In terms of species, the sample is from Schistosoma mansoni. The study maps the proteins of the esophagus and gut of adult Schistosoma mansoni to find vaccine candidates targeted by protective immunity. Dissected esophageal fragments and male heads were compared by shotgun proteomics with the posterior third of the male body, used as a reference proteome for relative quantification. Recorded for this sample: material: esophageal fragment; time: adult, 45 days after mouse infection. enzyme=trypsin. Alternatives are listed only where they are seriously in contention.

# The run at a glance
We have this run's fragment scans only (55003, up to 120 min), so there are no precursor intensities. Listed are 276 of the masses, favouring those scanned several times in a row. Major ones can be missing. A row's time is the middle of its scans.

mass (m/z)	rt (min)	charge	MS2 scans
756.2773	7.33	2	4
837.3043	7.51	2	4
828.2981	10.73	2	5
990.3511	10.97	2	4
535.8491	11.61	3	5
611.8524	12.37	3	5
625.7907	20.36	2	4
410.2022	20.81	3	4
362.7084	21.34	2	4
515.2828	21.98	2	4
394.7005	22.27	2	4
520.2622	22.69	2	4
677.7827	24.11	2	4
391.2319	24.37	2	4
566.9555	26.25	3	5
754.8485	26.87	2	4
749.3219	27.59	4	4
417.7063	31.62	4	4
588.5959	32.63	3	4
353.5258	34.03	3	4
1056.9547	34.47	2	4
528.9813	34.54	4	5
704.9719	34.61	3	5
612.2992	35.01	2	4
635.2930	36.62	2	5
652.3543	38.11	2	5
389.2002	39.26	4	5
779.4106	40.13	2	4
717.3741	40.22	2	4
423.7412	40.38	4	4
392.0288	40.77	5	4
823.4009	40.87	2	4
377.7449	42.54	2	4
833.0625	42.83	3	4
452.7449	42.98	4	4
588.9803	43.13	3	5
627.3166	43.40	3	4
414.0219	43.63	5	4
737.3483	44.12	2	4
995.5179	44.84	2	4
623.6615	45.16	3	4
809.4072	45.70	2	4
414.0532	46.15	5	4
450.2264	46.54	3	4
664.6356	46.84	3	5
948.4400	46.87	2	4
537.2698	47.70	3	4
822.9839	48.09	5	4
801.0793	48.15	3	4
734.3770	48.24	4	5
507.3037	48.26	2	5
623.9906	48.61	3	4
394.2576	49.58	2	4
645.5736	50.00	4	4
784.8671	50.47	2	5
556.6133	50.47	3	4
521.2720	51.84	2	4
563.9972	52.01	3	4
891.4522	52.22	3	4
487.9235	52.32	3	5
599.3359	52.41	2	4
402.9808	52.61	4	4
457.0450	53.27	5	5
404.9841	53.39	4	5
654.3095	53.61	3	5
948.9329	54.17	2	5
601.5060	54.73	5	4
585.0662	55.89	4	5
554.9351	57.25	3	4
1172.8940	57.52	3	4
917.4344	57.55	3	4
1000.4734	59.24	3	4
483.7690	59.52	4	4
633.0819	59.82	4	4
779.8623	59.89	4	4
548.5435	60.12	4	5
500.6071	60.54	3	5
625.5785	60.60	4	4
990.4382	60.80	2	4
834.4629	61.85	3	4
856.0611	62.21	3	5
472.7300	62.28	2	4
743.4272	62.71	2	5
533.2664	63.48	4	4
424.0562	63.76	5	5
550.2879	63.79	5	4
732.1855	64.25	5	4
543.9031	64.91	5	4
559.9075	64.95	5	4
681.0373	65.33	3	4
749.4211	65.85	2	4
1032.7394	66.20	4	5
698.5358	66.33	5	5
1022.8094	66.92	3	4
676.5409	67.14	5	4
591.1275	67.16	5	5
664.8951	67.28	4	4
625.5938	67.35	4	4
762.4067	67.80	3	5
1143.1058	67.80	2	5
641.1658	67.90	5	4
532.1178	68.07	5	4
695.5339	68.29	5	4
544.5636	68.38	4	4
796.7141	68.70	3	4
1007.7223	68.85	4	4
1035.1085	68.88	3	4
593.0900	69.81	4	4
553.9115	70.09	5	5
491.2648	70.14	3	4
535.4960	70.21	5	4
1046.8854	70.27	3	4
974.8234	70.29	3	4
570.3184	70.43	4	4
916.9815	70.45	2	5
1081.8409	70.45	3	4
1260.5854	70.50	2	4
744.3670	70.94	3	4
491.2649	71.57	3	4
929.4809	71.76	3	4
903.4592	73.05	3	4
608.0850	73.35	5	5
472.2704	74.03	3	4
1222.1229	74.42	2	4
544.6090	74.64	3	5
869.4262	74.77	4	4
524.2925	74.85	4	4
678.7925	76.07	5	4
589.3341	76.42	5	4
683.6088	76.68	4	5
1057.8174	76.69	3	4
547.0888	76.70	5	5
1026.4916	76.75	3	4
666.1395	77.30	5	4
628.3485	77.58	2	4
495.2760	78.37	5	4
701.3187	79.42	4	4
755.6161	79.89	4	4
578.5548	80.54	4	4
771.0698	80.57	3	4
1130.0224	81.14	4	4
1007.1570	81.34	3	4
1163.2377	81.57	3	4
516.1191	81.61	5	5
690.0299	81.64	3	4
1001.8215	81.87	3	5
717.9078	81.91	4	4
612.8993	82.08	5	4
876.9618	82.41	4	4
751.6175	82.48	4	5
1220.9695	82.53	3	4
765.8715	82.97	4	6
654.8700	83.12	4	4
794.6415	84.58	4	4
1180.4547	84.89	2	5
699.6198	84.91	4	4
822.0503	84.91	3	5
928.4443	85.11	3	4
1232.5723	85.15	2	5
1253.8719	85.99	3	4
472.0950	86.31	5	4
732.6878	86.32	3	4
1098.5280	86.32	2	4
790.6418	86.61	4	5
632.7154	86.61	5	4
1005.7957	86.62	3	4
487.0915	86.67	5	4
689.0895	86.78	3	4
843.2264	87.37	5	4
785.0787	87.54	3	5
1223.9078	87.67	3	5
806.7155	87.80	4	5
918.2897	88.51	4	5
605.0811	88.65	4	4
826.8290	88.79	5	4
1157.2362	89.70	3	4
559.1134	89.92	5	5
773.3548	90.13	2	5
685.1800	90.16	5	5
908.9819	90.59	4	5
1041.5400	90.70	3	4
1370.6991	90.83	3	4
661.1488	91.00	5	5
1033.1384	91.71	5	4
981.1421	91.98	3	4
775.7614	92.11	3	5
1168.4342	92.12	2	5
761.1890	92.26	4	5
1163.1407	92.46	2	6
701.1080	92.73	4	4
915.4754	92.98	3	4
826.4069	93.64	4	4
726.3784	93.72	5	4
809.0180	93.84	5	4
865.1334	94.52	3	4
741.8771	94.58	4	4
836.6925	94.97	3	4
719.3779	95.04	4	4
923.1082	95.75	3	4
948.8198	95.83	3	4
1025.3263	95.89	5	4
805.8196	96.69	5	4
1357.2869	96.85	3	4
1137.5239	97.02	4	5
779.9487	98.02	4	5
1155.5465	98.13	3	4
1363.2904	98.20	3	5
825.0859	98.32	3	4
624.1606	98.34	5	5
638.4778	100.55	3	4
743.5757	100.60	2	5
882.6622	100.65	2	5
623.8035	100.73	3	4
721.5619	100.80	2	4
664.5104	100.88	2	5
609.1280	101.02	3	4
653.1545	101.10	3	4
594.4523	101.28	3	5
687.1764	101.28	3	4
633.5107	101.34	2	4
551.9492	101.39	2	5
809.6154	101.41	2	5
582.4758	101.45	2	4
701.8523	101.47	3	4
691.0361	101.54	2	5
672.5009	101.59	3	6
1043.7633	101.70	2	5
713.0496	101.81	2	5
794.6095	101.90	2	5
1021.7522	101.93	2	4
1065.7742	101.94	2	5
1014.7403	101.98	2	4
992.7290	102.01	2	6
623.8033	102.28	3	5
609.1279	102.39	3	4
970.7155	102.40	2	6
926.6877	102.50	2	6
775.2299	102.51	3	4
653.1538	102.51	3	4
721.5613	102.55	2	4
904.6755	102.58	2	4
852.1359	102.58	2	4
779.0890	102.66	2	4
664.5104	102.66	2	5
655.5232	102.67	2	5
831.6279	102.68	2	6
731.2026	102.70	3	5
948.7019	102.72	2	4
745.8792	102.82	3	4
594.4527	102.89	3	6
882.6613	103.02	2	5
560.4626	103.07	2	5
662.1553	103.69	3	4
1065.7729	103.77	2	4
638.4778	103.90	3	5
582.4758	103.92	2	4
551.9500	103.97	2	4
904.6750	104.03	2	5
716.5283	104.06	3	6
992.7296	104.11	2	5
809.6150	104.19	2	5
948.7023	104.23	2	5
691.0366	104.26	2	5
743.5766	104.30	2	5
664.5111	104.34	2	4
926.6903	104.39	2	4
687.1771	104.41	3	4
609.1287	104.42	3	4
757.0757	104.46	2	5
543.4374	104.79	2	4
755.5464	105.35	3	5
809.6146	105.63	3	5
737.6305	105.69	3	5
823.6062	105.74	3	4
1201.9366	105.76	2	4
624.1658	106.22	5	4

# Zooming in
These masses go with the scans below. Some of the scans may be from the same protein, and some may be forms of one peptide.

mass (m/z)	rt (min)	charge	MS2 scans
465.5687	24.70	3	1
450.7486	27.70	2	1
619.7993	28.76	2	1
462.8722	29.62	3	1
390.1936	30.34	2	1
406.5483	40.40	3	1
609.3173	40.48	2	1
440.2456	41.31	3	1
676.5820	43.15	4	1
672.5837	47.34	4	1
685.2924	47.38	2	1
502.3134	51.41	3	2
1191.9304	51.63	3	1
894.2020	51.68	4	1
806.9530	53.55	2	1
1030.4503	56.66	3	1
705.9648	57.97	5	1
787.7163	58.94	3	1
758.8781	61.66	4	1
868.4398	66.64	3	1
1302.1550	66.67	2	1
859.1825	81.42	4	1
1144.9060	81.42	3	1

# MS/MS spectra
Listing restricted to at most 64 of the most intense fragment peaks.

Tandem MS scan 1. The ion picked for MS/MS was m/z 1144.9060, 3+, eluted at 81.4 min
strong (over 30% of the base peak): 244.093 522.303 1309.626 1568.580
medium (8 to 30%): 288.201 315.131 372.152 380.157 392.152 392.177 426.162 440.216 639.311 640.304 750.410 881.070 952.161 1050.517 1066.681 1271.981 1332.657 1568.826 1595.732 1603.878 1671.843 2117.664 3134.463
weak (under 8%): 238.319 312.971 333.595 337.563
Peptide: TIQDQALAVLLAWREENGDSATGNELDYALR (confidence 60%) / other (confidence 40%)
Assignments:
internal QD	244.093
y2+	288.201
internal DQA	315.131
internal QDQ	372.152
internal LDY	392.177
b4-H2O+	440.216
y4+	522.303
b6-H2O+	639.311
y6+	750.410
y9+	1050.517
y12+	1309.626
y15+	1595.732

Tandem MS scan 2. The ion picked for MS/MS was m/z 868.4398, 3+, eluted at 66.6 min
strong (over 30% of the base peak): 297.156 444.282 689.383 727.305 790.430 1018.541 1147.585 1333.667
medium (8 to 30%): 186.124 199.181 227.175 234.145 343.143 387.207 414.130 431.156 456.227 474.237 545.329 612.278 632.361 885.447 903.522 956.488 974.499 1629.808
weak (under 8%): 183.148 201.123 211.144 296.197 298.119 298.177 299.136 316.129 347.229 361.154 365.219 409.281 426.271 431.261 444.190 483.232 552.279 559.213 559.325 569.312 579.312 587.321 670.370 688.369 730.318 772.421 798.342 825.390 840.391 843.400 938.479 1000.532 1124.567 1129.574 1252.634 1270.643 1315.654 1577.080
Peptide: LLC(cam)SITGGTAPAQWEDITGSTPLSK (confidence 99%)
Assignments:
internal PL-CO	183.148
a2+	199.181
internal SI	201.123
internal PL	211.144
b2+	227.175
y2+	234.145
internal PAQ	297.156
internal WE-H2O	298.119
internal PLS	298.177
internal WE	316.129
internal LC(cam)S-H2O	343.143
y3+	347.229
internal LC(cam)S	361.154
b3+	387.207
y4-H2O+	426.271
internal WED	431.156
internal QWE	444.190
y4+	444.282
b4-H2O+	456.227
b4+	474.237
internal PAQW	483.232
y5+	545.329
internal QWED	559.213
a5+	559.325
b5-H2O+	569.312
b5+	587.321
internal PAQWE	612.278
y6+	632.361
b6+	688.369
y7+	689.383
internal PAQWED	727.305
y8-H2O+	772.421
y8+	790.430
b9-H2O+	885.447
y9+	903.522
b10-H2O+	956.488
b10+	974.499
y10-H2O+	1000.532
y10+	1018.541
b12-H2O+	1124.567
y11-H2O+	1129.574
y11+	1147.585
b13-H2O+	1252.634
b13+	1270.643
y12-H2O+	1315.654
y12+	1333.667
y15+	1629.808

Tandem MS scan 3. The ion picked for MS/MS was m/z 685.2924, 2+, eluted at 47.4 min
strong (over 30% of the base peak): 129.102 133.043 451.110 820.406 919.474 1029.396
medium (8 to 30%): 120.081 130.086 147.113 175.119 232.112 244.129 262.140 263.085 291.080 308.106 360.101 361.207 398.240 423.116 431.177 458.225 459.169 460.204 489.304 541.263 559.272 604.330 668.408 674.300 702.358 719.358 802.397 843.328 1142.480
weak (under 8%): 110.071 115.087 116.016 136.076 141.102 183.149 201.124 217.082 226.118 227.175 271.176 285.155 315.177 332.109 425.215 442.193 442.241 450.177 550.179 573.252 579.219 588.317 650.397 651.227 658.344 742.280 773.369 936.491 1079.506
Peptide: C(pyrocam)FC(cam)VTDDKVDK (confidence 75%) / other (confidence 25%)
Assignments:
a1+	116.016
imm(F)	120.081
y1-H2O+	129.102
y1-NH3+	130.086
imm(C(cam))	133.043
y1+	147.113
internal VT	201.124
internal TD	217.082
y2-H2O+	244.129
y2+	262.140
a2+	263.085
b2+	291.080
internal FC(cam)	308.106
internal TDD	332.109
y3+	361.207
a3+	423.116
internal VTDD	431.177
b3+	451.110
internal DDKV	458.225
internal TDDK	460.204
y4+	489.304
b4+	550.179
y5+	604.330
b5+	651.227
y6+	719.358
y7-H2O+	802.397
y7+	820.406
y8+	919.474
y9+	1079.506

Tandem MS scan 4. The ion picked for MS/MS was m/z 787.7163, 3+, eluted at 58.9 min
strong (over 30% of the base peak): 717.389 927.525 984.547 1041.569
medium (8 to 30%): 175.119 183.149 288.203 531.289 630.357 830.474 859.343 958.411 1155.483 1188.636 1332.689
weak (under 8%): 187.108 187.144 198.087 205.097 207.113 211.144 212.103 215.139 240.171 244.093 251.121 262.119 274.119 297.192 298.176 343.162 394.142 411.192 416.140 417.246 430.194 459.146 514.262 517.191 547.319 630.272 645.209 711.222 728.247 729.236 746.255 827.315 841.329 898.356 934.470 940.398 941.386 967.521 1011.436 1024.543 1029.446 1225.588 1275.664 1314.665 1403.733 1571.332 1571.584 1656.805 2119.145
Peptide: ITGENDGGDVAGSFGGPISVNELR (confidence 99%)
Assignments:
y1+	175.119
internal PI-CO	183.149
internal SV	187.108
a2+	187.144
internal FG	205.097
internal PI	211.144
internal GGP	212.103
b2+	215.139
internal EN	244.093
internal FGG	262.119
y2+	288.203
internal PIS	298.176
internal VNE	343.162
internal GEND	416.140
y3+	417.246
internal SVNE	430.194
y4-NH3+	514.262
y4+	531.289
b6+	630.272
y5+	630.357
y6+	717.389
y7+	830.474
b9-H2O+	841.329
b9+	859.343
y8+	927.525
b10-H2O+	940.398
b10-NH3+	941.386
b10+	958.411
y9-NH3+	967.521
y9+	984.547
b11-H2O+	1011.436
y10-NH3+	1024.543
b11+	1029.446
y10+	1041.569
b13-H2O+	1155.483
y11+	1188.636
y12+	1275.664
y13+	1332.689
y14+	1403.733

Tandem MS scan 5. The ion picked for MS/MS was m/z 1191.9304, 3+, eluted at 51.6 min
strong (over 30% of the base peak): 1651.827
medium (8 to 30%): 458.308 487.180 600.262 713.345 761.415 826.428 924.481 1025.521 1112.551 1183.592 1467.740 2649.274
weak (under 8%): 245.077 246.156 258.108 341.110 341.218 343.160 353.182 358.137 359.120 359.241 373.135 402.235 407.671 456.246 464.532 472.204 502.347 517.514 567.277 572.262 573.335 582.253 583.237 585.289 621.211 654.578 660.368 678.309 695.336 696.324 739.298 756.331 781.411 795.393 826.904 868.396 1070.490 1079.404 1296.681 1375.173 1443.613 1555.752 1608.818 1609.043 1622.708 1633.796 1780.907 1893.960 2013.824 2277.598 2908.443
Peptide: IINDEQIVNGQNNEVNKPSGNLASTYTSDVIAR (confidence 99%)
Assignments:
internal DE	245.077
y2+	246.156
internal EQ	258.108
internal NDE-H2O	341.110
b3+	341.218
internal IND	343.160
internal NNE	358.137
internal NDE	359.120
y3+	359.241
internal DEQ	373.135
b4+	456.246
y4+	458.308
internal INDE	472.204
internal NDEQ	487.180
b5-H2O+	567.277
y5+	573.335
b5+	585.289
y6+	660.368
b6-H2O+	695.336
b6-NH3+	696.324
b6+	713.345
y7+	761.415
b7+	826.428
y8+	924.481
y9+	1025.521
y10+	1112.551
y11+	1183.592
y12+	1296.681
y14+	1467.740
y16+	1651.827
y18+	1893.960
y25+	2649.274

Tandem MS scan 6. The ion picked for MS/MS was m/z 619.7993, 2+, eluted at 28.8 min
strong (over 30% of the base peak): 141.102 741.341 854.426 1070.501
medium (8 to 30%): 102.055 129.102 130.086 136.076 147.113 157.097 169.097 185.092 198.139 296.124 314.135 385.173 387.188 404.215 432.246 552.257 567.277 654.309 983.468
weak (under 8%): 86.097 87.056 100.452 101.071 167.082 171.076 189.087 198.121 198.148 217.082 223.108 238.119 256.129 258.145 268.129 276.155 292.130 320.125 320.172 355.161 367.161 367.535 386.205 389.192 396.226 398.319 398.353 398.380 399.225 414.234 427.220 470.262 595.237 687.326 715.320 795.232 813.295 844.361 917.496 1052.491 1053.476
Peptide: APSELSSYQEK (confidence 99%)
Assignments:
imm(L/I)	86.097
imm(Q)	101.071
imm(E)	102.055
y1-H2O+	129.102
y1-NH3+	130.086
imm(Y)	136.076
a2+	141.102
y1+	147.113
internal PS-CO	157.097
internal PS-H2O	167.082
b2+	169.097
internal PS	185.092
internal SE-CO	189.087
internal SE	217.082
b3-H2O+	238.119
b3+	256.129
y2-H2O+	258.145
y2+	276.155
internal YQ	292.130
internal PSE-H2O	296.124
internal PSE	314.135
b4-H2O+	367.161
b4+	385.173
y3-H2O+	386.205
y3-NH3+	387.188
y3+	404.215
internal PSEL	427.220
y4+	567.277
y5+	654.309
y6+	741.341
y7+	854.426
y8+	983.468
y9-H2O+	1052.491
y9-NH3+	1053.476
y9+	1070.501

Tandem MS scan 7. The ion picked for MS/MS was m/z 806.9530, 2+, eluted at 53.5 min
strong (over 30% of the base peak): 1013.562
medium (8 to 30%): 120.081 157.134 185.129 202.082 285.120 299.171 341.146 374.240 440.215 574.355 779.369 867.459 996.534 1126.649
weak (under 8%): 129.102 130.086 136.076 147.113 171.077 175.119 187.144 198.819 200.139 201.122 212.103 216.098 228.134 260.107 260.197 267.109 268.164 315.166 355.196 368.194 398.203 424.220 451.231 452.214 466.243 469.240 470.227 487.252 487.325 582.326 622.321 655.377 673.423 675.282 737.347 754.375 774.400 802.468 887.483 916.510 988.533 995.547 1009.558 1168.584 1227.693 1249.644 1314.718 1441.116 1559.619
Peptide: ALNSTLPNEVSLNIK (confidence 99%)
Assignments:
y1-H2O+	129.102
y1-NH3+	130.086
y1+	147.113
a2+	157.134
b2+	185.129
internal LN-CO	200.139
internal SL	201.122
internal NS	202.082
internal PN	212.103
internal LN	228.134
y2+	260.197
b3+	299.171
internal LNS	315.166
internal PNE	341.146
b4-H2O+	368.194
y3+	374.240
internal PNEV	440.215
b5-H2O+	469.240
b5-NH3+	470.227
b5+	487.252
y4+	487.325
y5+	574.355
b6-H2O+	582.326
y6+	673.423
y7+	802.468
y8+	916.510
y9-H2O+	995.547
y9-NH3+	996.534
y9+	1013.562
y10+	1126.649
y11+	1227.693
y12+	1314.718

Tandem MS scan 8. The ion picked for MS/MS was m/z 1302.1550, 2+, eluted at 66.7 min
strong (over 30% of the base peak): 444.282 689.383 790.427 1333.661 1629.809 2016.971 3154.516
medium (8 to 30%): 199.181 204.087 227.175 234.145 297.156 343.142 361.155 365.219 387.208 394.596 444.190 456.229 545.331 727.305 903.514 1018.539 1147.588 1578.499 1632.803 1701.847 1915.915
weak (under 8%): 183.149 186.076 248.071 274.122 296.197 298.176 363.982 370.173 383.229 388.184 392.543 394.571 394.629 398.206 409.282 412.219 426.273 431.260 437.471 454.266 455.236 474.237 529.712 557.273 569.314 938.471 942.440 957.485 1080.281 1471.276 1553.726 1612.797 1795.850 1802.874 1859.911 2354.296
The same neutral mass as scan 2, at another charge and at about the same time. Shared peaks include that scan's y5+, y7+, y8+, y9+, y10+, y11+, y12+ and y15+.
Peptide: LLC(cam)SITGGTAPAQWEDITGSTPLSK (confidence 99%)
Assignments:
a2+	199.181
b2+	227.175
y2+	234.145
internal C(cam)S	248.071
internal LC(cam)	274.122
internal PAQ	297.156
internal PLS	298.176
internal LC(cam)S-H2O	343.142
internal LC(cam)S	361.155
b3+	387.208
y4-H2O+	426.273
internal QWE	444.190
y4+	444.282
b4-H2O+	456.229
b4+	474.237
y5+	545.331
b5-H2O+	569.314
y7+	689.383
internal PAQWED	727.305
y8+	790.427
y9+	903.514
y10+	1018.539
y11+	1147.588
y12+	1333.661
y15-NH3+	1612.797
y15+	1629.809
y20+	2016.971

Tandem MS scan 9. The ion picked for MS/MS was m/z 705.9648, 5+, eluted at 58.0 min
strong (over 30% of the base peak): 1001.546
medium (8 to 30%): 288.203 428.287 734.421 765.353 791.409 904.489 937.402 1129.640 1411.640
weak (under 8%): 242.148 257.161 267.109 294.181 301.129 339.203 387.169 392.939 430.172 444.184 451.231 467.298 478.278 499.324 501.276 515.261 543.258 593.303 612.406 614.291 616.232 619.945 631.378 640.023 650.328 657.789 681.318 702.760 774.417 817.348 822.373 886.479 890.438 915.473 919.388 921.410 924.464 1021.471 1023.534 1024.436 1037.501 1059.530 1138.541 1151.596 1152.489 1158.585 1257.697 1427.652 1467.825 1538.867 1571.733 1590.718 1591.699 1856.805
Peptide: QPIRDGDGDSQYIYHEIAPIQKPLC(cam)TLEIR (confidence 90%)
Assignments:
internal IQ	242.148
internal QK	257.161
internal HE	267.109
y2+	288.203
internal YH	301.129
b3+	339.203
internal YHE	430.172
internal RDGD	444.184
internal HEIA	451.231
internal PIQK	467.298
b4-NH3+	478.278
y8++	501.276
internal IYHE	543.258
b5-NH3+	593.303
y5+	631.378
y16+++	640.023
b6-NH3+	650.328
b12-H2O++	657.789
y12++	734.421
b7-NH3+	765.353
y6+	791.409
b8-NH3+	822.373
y7-H2O+	886.479
y7+	904.489
y23+++	915.473
b9-NH3+	937.402
y8+	1001.546
b18-NH3++	1021.471
b10-NH3+	1024.436
y9+	1129.640
b11-NH3+	1152.489
y10+	1257.697
b13-H2O+	1427.652
y12+	1467.825
y13+	1538.867
b14-H2O+	1590.718
b14-NH3+	1591.699
b16-H2O+	1856.805

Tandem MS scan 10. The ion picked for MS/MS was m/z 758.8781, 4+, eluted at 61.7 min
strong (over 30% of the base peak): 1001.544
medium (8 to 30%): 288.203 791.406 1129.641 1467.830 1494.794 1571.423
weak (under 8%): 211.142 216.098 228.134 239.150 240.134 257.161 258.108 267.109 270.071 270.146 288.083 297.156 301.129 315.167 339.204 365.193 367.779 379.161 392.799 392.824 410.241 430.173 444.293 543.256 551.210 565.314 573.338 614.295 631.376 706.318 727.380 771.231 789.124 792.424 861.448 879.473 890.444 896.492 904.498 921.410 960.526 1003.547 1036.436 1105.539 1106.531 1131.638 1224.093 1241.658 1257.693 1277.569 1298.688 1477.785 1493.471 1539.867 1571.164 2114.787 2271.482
Peptide: DGDGDSQYIYHEIAPIQKPLC(cam)TLEIR isolated at M+1 (confidence 90%)
Assignments:
internal SQ	216.098
internal QK	257.161
internal HE	267.109
b3-H2O+	270.071
b3+	288.083
y2+	288.203
internal YH	301.129
internal PIQ	339.204
internal SQY	379.161
internal APIQ	410.241
internal YHE	430.173
internal IYHE	543.256
y5+	631.376
y6+	791.406
y7+	904.498
y8+	1001.544
y9+	1129.641
y10+	1257.693
y12+	1467.830

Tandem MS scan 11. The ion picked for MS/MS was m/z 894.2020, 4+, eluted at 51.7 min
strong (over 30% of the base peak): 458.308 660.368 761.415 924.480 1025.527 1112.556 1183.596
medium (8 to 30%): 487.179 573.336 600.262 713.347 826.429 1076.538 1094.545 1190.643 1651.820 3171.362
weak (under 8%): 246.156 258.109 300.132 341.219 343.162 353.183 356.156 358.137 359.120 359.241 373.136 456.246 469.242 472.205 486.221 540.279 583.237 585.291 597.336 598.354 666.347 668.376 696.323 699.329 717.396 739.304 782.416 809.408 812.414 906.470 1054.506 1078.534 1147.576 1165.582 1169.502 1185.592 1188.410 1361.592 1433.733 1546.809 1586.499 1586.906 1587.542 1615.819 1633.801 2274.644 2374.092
Same neutral mass as scan 5, in a different charge state and at about the same time. The peaks in common include that scan's y5+, y6+, y7+, y8+, y9+, y10+, y11+ and y16+.
Peptide: IINDEQIVNGQNNEVNKPSGNLASTYTSDVIAR (confidence 99%)
Assignments:
y2+	246.156
internal EQ	258.109
internal NGQ	300.132
b3+	341.219
internal IND	343.162
internal PSGN	356.156
internal NNE	358.137
internal NDE	359.120
y3+	359.241
internal DEQ	373.136
b4+	456.246
y4+	458.308
internal PSGNL	469.242
internal INDE	472.205
internal DEQI	486.221
internal NDEQ	487.179
internal PSGNLA	540.279
y5+	573.336
b5+	585.291
y6+	660.368
b6-NH3+	696.323
b6+	713.347
y7+	761.415
b7-NH3+	809.408
b7+	826.429
y8-H2O+	906.470
y8+	924.480
y9+	1025.527
y30+++	1078.534
y10-H2O+	1094.545
y10+	1112.556
y11-H2O+	1165.582
y11+	1183.596
y16+	1651.820

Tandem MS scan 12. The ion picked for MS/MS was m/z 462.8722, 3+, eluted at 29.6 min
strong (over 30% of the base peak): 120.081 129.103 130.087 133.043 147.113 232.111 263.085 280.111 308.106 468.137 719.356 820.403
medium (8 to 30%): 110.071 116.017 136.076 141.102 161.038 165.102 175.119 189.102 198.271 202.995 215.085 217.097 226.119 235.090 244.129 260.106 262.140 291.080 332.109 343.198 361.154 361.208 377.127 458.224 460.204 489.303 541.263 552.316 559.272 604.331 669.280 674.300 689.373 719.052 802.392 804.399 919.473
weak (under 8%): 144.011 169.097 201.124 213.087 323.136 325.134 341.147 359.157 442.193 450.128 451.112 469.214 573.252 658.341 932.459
Peptide: C(cam)FC(cam)VTDDKVDK (confidence 99%)
Assignments:
imm(F)	120.081
y1-H2O+	129.103
y1-NH3+	130.087
a1+	133.043
y1+	147.113
internal VT	201.124
internal C(cam)V-CO	232.111
y2-H2O+	244.129
internal C(cam)V	260.106
y2+	262.140
a2+	280.111
b2+	308.106
internal TDD	332.109
y3-H2O+	343.198
internal DDK	359.157
internal C(cam)VT	361.154
y3+	361.208
b3-H2O+	450.128
internal DDKV	458.224
internal TDDK	460.204
b3+	468.137
y4+	489.303
y5+	604.331
y6+	719.356
y7-H2O+	802.392
y7+	820.403
y8+	919.473

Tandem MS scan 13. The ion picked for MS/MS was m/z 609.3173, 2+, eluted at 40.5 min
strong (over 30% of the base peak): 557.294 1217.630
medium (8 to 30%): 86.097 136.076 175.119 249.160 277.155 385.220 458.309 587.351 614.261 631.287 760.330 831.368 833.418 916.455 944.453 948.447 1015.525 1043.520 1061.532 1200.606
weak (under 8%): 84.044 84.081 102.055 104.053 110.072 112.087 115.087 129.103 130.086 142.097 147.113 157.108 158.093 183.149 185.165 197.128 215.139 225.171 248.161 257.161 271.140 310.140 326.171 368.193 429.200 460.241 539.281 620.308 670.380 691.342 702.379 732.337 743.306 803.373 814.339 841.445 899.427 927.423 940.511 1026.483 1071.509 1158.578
Peptide: RLDMDEALVR (confidence 99%)
Assignments:
imm(E-H2O)	84.044
imm(L/I)	86.097
imm(E)	102.055
imm(M)	104.053
imm(R-NH3)	112.087
y1-H2O+	157.108
y1-NH3+	158.093
y1+	175.119
y2-NH3+	257.161
b3-NH3+	368.193
b3+	385.220
internal DEAL	429.200
y4+	458.309
y5+	587.351
b5-NH3+	614.261
b5+	631.287
y6+	702.379
a6+	732.337
b6-NH3+	743.306
b6+	760.330
a7+	803.373
b7-NH3+	814.339
b7+	831.368
y7+	833.418
a8+	916.455
b8-NH3+	927.423
b8+	944.453
y8+	948.447
a9+	1015.525
b9+	1043.520
y9+	1061.532
p+	1217.630
Probably co-isolated: IYVGNLPPDTK (2+), giving y1+ 147.113, y2+ 248.161, b2+ 277.155, y4+ 460.241, y5+ 557.294, y6+ 670.380, y8+ 841.445, y9+ 940.511

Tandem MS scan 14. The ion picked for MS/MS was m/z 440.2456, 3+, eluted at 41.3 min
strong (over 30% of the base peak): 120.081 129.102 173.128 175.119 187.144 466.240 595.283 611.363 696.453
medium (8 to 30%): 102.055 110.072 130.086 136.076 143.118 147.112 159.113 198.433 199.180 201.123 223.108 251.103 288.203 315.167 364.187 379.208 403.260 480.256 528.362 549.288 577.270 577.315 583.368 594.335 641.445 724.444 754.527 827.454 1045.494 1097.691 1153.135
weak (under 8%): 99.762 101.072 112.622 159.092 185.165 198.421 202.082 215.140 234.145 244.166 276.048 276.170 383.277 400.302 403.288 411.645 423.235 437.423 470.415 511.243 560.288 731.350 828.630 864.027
Peptide: no peptide assigned

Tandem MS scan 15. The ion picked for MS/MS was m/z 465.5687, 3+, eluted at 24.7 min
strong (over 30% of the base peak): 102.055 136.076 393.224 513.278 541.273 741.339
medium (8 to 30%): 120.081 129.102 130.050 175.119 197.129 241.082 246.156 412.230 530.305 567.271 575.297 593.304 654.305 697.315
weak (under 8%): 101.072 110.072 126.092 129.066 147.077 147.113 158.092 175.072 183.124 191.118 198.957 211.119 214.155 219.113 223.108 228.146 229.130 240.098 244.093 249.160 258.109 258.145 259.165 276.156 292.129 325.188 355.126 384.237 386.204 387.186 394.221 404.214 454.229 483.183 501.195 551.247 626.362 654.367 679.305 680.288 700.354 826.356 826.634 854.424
Relative to scan 6, the neutral mass is about 156.10 Da heavier. Recurring here: scan 6's y1+, y2+, y3+, y5+, y6+ and y7+. Shifted by that mass: scan 6's b3+ to 412.230 (b4+ here), b4+ to 541.273 (b5+ here).
Peptide: RAPSELSSYQEK (confidence 99%)
Assignments:
imm(Q)	101.072
imm(E)	102.055
y1-H2O+	129.102
imm(Y)	136.076
y1+	147.113
b2-NH3+	211.119
b2+	228.146
y2-H2O+	258.145
y2+	276.156
a4+	384.237
y3-H2O+	386.204
y3-NH3+	387.186
b4-H2O+	394.221
y3+	404.214
b4+	412.230
a5+	513.278
b5+	541.273
y5+	654.305
y6+	741.339
y7+	854.424

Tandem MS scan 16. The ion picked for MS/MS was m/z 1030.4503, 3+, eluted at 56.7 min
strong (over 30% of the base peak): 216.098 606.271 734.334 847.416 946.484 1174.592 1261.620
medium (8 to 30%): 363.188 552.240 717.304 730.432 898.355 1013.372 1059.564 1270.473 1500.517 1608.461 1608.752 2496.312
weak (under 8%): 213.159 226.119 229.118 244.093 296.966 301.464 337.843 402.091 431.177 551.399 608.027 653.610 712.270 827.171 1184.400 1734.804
Peptide: SQPTSEHC(cam)WDQEDDLSDIVLQNETDK (confidence 90%)
Assignments:
internal IV	213.159
b2+	216.098
internal QP	226.119
internal DL	229.118
internal DQ	244.093
y3+	363.188
internal DDLS	431.177
internal PTSEH	552.240
y5+	606.271
internal PTSEHC(cam)	712.270
y6-NH3+	717.304
y6+	734.334
y7+	847.416
y8+	946.484
y9+	1059.564
y10+	1174.592
y11+	1261.620

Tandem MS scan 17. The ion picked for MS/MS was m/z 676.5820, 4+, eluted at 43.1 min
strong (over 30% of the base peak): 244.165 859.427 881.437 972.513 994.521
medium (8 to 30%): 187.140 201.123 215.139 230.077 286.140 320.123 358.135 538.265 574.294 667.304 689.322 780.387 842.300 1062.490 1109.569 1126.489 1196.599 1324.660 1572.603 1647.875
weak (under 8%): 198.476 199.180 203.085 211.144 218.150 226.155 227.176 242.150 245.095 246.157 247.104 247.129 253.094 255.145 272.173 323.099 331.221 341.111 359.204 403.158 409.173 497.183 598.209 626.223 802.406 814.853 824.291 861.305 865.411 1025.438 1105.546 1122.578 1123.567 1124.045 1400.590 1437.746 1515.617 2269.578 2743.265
Peptide: ITPM(ox)HDESEPILQSHLGLDSQSPR (confidence 99%)
Assignments:
b2+	215.139
y2-NH3+	255.145
y2+	272.173
internal GLD	286.140
y3+	359.204
internal PM(ox)HD	497.183
y5+	574.294
internal PM(ox)HDE	626.223
y6+	689.322
y7+	802.406
y8+	859.427
y9+	972.513
y10+	1109.569
y11+	1196.599
y12+	1324.660
y13+	1437.746
y15+	1647.875

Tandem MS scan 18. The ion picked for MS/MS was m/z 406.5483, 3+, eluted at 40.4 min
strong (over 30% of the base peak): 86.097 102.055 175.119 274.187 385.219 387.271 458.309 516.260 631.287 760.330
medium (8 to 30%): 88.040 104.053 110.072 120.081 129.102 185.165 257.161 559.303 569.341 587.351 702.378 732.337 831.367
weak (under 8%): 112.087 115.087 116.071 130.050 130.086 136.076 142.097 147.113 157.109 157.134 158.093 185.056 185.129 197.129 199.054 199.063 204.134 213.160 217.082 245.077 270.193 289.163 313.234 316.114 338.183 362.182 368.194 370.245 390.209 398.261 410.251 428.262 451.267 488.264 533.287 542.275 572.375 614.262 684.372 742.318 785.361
Same neutral mass as scan 13, at another charge and at about the same time. Shared peaks include scan 13's b3+, b5+, b6+, b7+, y1+, y4+, y5+ and y6+.
Peptide: RLDMDEALVR (confidence 99%)
Assignments:
imm(L/I)	86.097
imm(D)	88.040
imm(E)	102.055
imm(M)	104.053
imm(R-NH3)	112.087
y1-H2O+	157.109
internal AL-CO	157.134
y1-NH3+	158.093
y1+	175.119
internal AL	185.129
internal LV-CO	185.165
internal LV	213.160
internal DE-CO	217.082
internal DE	245.077
y2-NH3+	257.161
b2+	270.193
y2+	274.187
internal DEA	316.114
b3-NH3+	368.194
y3-NH3+	370.245
b3+	385.219
y3+	387.271
y4+	458.309
a4+	488.264
b4+	516.260
y5-H2O+	569.341
y5+	587.351
b5-NH3+	614.262
b5+	631.287
y6-H2O+	684.372
y6+	702.378
a6+	732.337
b6-H2O+	742.318
b6+	760.330
b7+	831.367

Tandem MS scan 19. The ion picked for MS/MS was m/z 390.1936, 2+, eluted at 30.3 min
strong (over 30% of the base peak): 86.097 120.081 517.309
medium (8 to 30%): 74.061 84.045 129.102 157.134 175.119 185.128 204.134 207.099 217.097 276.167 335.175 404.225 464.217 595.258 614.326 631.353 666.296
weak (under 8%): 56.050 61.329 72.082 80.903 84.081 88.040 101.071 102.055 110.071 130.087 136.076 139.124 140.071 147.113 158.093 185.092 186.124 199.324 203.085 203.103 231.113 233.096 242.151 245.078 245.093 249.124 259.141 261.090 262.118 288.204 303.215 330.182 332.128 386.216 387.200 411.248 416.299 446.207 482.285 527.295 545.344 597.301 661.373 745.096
Peptide: LAMEMGK (confidence 99%)
Assignments:
imm(E-H2O)	84.045
imm(K-NH3)	84.081
imm(L/I)	86.097
imm(E)	102.055
y1-H2O+	129.102
y1-NH3+	130.087
y1+	147.113
a2+	157.134
b2+	185.128
y2-H2O+	186.124
y2+	204.134
internal AME	332.128
y3+	335.175
y4-H2O+	446.207
y4+	464.217
y5+	595.258
y6+	666.296

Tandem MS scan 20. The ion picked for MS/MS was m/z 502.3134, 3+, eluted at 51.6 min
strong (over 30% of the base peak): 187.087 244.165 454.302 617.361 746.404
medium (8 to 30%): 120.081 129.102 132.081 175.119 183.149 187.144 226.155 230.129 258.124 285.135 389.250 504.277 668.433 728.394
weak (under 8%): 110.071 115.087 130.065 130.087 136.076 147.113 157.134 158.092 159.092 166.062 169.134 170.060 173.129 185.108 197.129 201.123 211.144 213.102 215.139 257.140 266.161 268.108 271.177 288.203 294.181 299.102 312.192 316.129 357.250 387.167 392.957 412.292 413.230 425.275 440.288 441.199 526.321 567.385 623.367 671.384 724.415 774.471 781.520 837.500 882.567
Peptide: FHKPITLTIPLPK (confidence 99%)
Assignments:
imm(H)	110.071
imm(F)	120.081
y1-H2O+	129.102
y1-NH3+	130.087
y1+	147.113
y2-H2O+	226.155
y2+	244.165
a2+	257.140
b2+	285.135
internal PIT-H2O	294.181
internal PIT	312.192
y3+	357.250
b3+	413.230
internal PITL	425.275
internal KPIT	440.288
y4+	454.302
b9++	526.321
y5+	567.385
b5+	623.367
y6+	668.433
b6+	724.415
y7+	781.520
b7+	837.500
y8+	882.567

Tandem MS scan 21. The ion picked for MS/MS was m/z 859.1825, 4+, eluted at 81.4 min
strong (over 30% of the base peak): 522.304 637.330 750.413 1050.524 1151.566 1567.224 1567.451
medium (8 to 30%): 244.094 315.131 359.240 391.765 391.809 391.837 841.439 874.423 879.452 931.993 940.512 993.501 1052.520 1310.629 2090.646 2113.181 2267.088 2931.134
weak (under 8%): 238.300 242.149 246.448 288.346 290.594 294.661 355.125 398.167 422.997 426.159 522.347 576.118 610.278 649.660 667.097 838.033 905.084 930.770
Peptide: TIQDQALAVLLAWREENGDSATGNELDYALR isolated at M+1 (confidence 80%) / TIQDQALAVLLAWREEN(deam)GDSATGNELDYALR (confidence 10%)
Deamidation and a 13C precursor both add about 1 Da.
Assignments for the first candidate:
internal IQ	242.149
internal QD	244.094
internal DQA	315.131
y3+	359.240
y4+	522.304
y5+	637.330
y6+	750.413
b8+	841.439
y7+	879.452
b9+	940.512
y8+	993.501
y9+	1050.524
y10+	1151.566

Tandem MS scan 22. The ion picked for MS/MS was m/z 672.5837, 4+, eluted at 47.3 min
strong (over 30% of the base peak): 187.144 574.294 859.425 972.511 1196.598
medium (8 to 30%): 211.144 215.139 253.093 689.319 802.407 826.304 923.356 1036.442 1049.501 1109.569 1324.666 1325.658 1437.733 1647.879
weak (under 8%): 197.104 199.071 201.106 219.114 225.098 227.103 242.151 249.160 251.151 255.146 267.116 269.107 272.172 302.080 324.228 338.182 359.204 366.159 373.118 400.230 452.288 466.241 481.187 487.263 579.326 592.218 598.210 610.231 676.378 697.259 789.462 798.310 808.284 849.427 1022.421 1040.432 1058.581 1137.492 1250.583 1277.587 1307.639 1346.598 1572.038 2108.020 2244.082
Relative to scan 17, this peptide measures about 15.99 Da lighter. Shared peaks include that scan's y7+, y8+, y9+, y10+, y11+, y12+, y13+ and y15+.
Peptide: ITPMHDESEPILQSHLGLDSQSPR (confidence 99%)
Assignments:
a2+	187.144
internal SH-CO	197.104
internal PI	211.144
b2+	215.139
internal SH	225.098
internal EP	227.103
internal LQ	242.151
internal HL	251.151
internal HD	253.093
y2-NH3+	255.146
internal MH	269.107
y2+	272.172
internal PIL	324.228
internal SHL	338.182
y3+	359.204
internal PMH	366.159
internal PILQ	452.288
internal LQSH	466.241
internal PMHD	481.187
y4+	487.263
y5+	574.294
internal PMHDE	610.231
internal PILQSH	676.378
y6+	689.319
internal PMHDES	697.259
y7+	802.407
y8+	859.425
y9+	972.511
b9-H2O+	1022.421
b9+	1040.432
y10+	1109.569
b10+	1137.492
y11+	1196.598
b11+	1250.583
y12-NH3+	1307.639
y12+	1324.666
y12+ iso1	1325.658
y13+	1437.733
y15+	1647.879
y19+	2108.020

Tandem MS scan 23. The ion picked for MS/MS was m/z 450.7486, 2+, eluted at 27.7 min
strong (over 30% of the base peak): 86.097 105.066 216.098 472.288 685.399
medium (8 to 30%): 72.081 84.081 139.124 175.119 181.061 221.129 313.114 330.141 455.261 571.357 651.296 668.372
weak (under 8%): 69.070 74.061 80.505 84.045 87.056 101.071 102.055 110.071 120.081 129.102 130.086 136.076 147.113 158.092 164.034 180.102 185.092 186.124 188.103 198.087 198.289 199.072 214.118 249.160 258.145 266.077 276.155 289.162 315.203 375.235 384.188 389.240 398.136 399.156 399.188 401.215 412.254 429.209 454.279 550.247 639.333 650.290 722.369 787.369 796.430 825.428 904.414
Peptide: SQNVPSLR (confidence 99%)
Assignments:
imm(V)	72.081
imm(Q-NH3)	84.045
imm(L/I)	86.097
imm(N)	87.056
imm(Q)	101.071
y1-NH3+	158.092
y1+	175.119
internal PS	185.092
internal NV-CO	186.124
a2+	188.103
b2-H2O+	198.087
b2-NH3+	199.072
internal NV	214.118
b2+	216.098
b3-NH3+	313.114
b3+	330.141
y3+	375.235
a4+	401.215
b4+	429.209
y4-H2O+	454.279
y4-NH3+	455.261
y4+	472.288
y5+	571.357
y6-NH3+	668.372
y6+	685.399
y7-NH3+	796.430

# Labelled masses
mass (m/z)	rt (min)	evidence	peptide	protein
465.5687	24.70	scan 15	RAPSELSSYQEK	Proteasome subunit alpha type (A0A5K4F0M9)
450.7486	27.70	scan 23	SQNVPSLR	Putative ankyrin 2,3/unc44 (A0A3Q0KP19)
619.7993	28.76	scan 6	APSELSSYQEK	Proteasome subunit alpha type (A0A5K4F0M9)
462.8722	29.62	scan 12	C(cam)FC(cam)VTDDKVDK	Putative ankyrin 2,3/unc44 (A0A3Q0KP19)
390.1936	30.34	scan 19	LAMEMGK	Putative ankyrin 2,3/unc44 (A0A3Q0KP19)
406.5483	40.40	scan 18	RLDMDEALVR	Putative ankyrin 2,3/unc44 (A0A3Q0KP19)
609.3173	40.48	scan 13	RLDMDEALVR	Putative ankyrin 2,3/unc44 (A0A3Q0KP19)
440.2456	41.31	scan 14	not assigned	-
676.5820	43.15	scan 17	ITPM(ox)HDESEPILQSHLGLDSQSPR	Putative ankyrin 2,3/unc44 (A0A3Q0KP19)
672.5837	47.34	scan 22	ITPMHDESEPILQSHLGLDSQSPR	Putative ankyrin 2,3/unc44 (A0A3Q0KP19)
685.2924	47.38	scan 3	C(pyrocam)FC(cam)VTDDKVDK (uncertain)	Putative ankyrin 2,3/unc44 (A0A3Q0KP19), if the peptide is right
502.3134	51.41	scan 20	FHKPITLTIPLPK	Putative ankyrin 2,3/unc44 (A0A3Q0KP19)
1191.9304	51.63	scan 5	IINDEQIVNGQNNEVNKPSGNLASTYTSDVIAR	Putative ankyrin 2,3/unc44 (A0A3Q0KP19)
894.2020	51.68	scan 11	IINDEQIVNGQNNEVNKPSGNLASTYTSDVIAR	Putative ankyrin 2,3/unc44 (A0A3Q0KP19)
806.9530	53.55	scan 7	ALNSTLPNEVSLNIK	Proteasome subunit alpha type (A0A5K4F0M9)
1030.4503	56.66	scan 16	SQPTSEHC(cam)WDQEDDLSDIVLQNETDK	Putative ankyrin 2,3/unc44 (A0A3Q0KP19)
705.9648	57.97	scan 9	QPIRDGDGDSQYIYHEIAPIQKPLC(cam)TLEIR	Putative ankyrin 2,3/unc44 (A0A3Q0KP19)
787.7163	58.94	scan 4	ITGENDGGDVAGSFGGPISVNELR	Putative ankyrin 2,3/unc44 (A0A3Q0KP19)
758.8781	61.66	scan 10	DGDGDSQYIYHEIAPIQKPLC(cam)TLEIR isolated at M+1	Putative ankyrin 2,3/unc44 (A0A3Q0KP19)
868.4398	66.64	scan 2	LLC(cam)SITGGTAPAQWEDITGSTPLSK	Putative ankyrin 2,3/unc44 (A0A3Q0KP19)
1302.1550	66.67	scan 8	LLC(cam)SITGGTAPAQWEDITGSTPLSK	Putative ankyrin 2,3/unc44 (A0A3Q0KP19)
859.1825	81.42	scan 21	TIQDQALAVLLAWREENGDSATGNELDYALR isolated at M+1 (uncertain)	Putative ankyrin 2,3/unc44 (A0A3Q0KP19)
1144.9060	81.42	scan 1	TIQDQALAVLLAWREENGDSATGNELDYALR (uncertain)	Putative ankyrin 2,3/unc44 (A0A3Q0KP19), if the peptide is right

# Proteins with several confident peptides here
- Scans 2, 4, 5, 8, 9, 10, 11, 12, 13, 16, 17, 18, 19, 20, 21, 22 and 23: 13 peptides of Putative ankyrin 2,3/unc44 (A0A3Q0KP19). These scans cover residues 1276-1288, 1304-1336, 1388-1408, 1488-1517, 1570-1602, 1658-1719, 1813-1836 and 2019-2044 of its 2201 residues. Scans 1 and 3 may belong here too.
- Scans 6, 7 and 15: 3 peptides of Proteasome subunit alpha type (A0A5K4F0M9). These scans cover residues 51-62 and 194-208 of its 263 residues.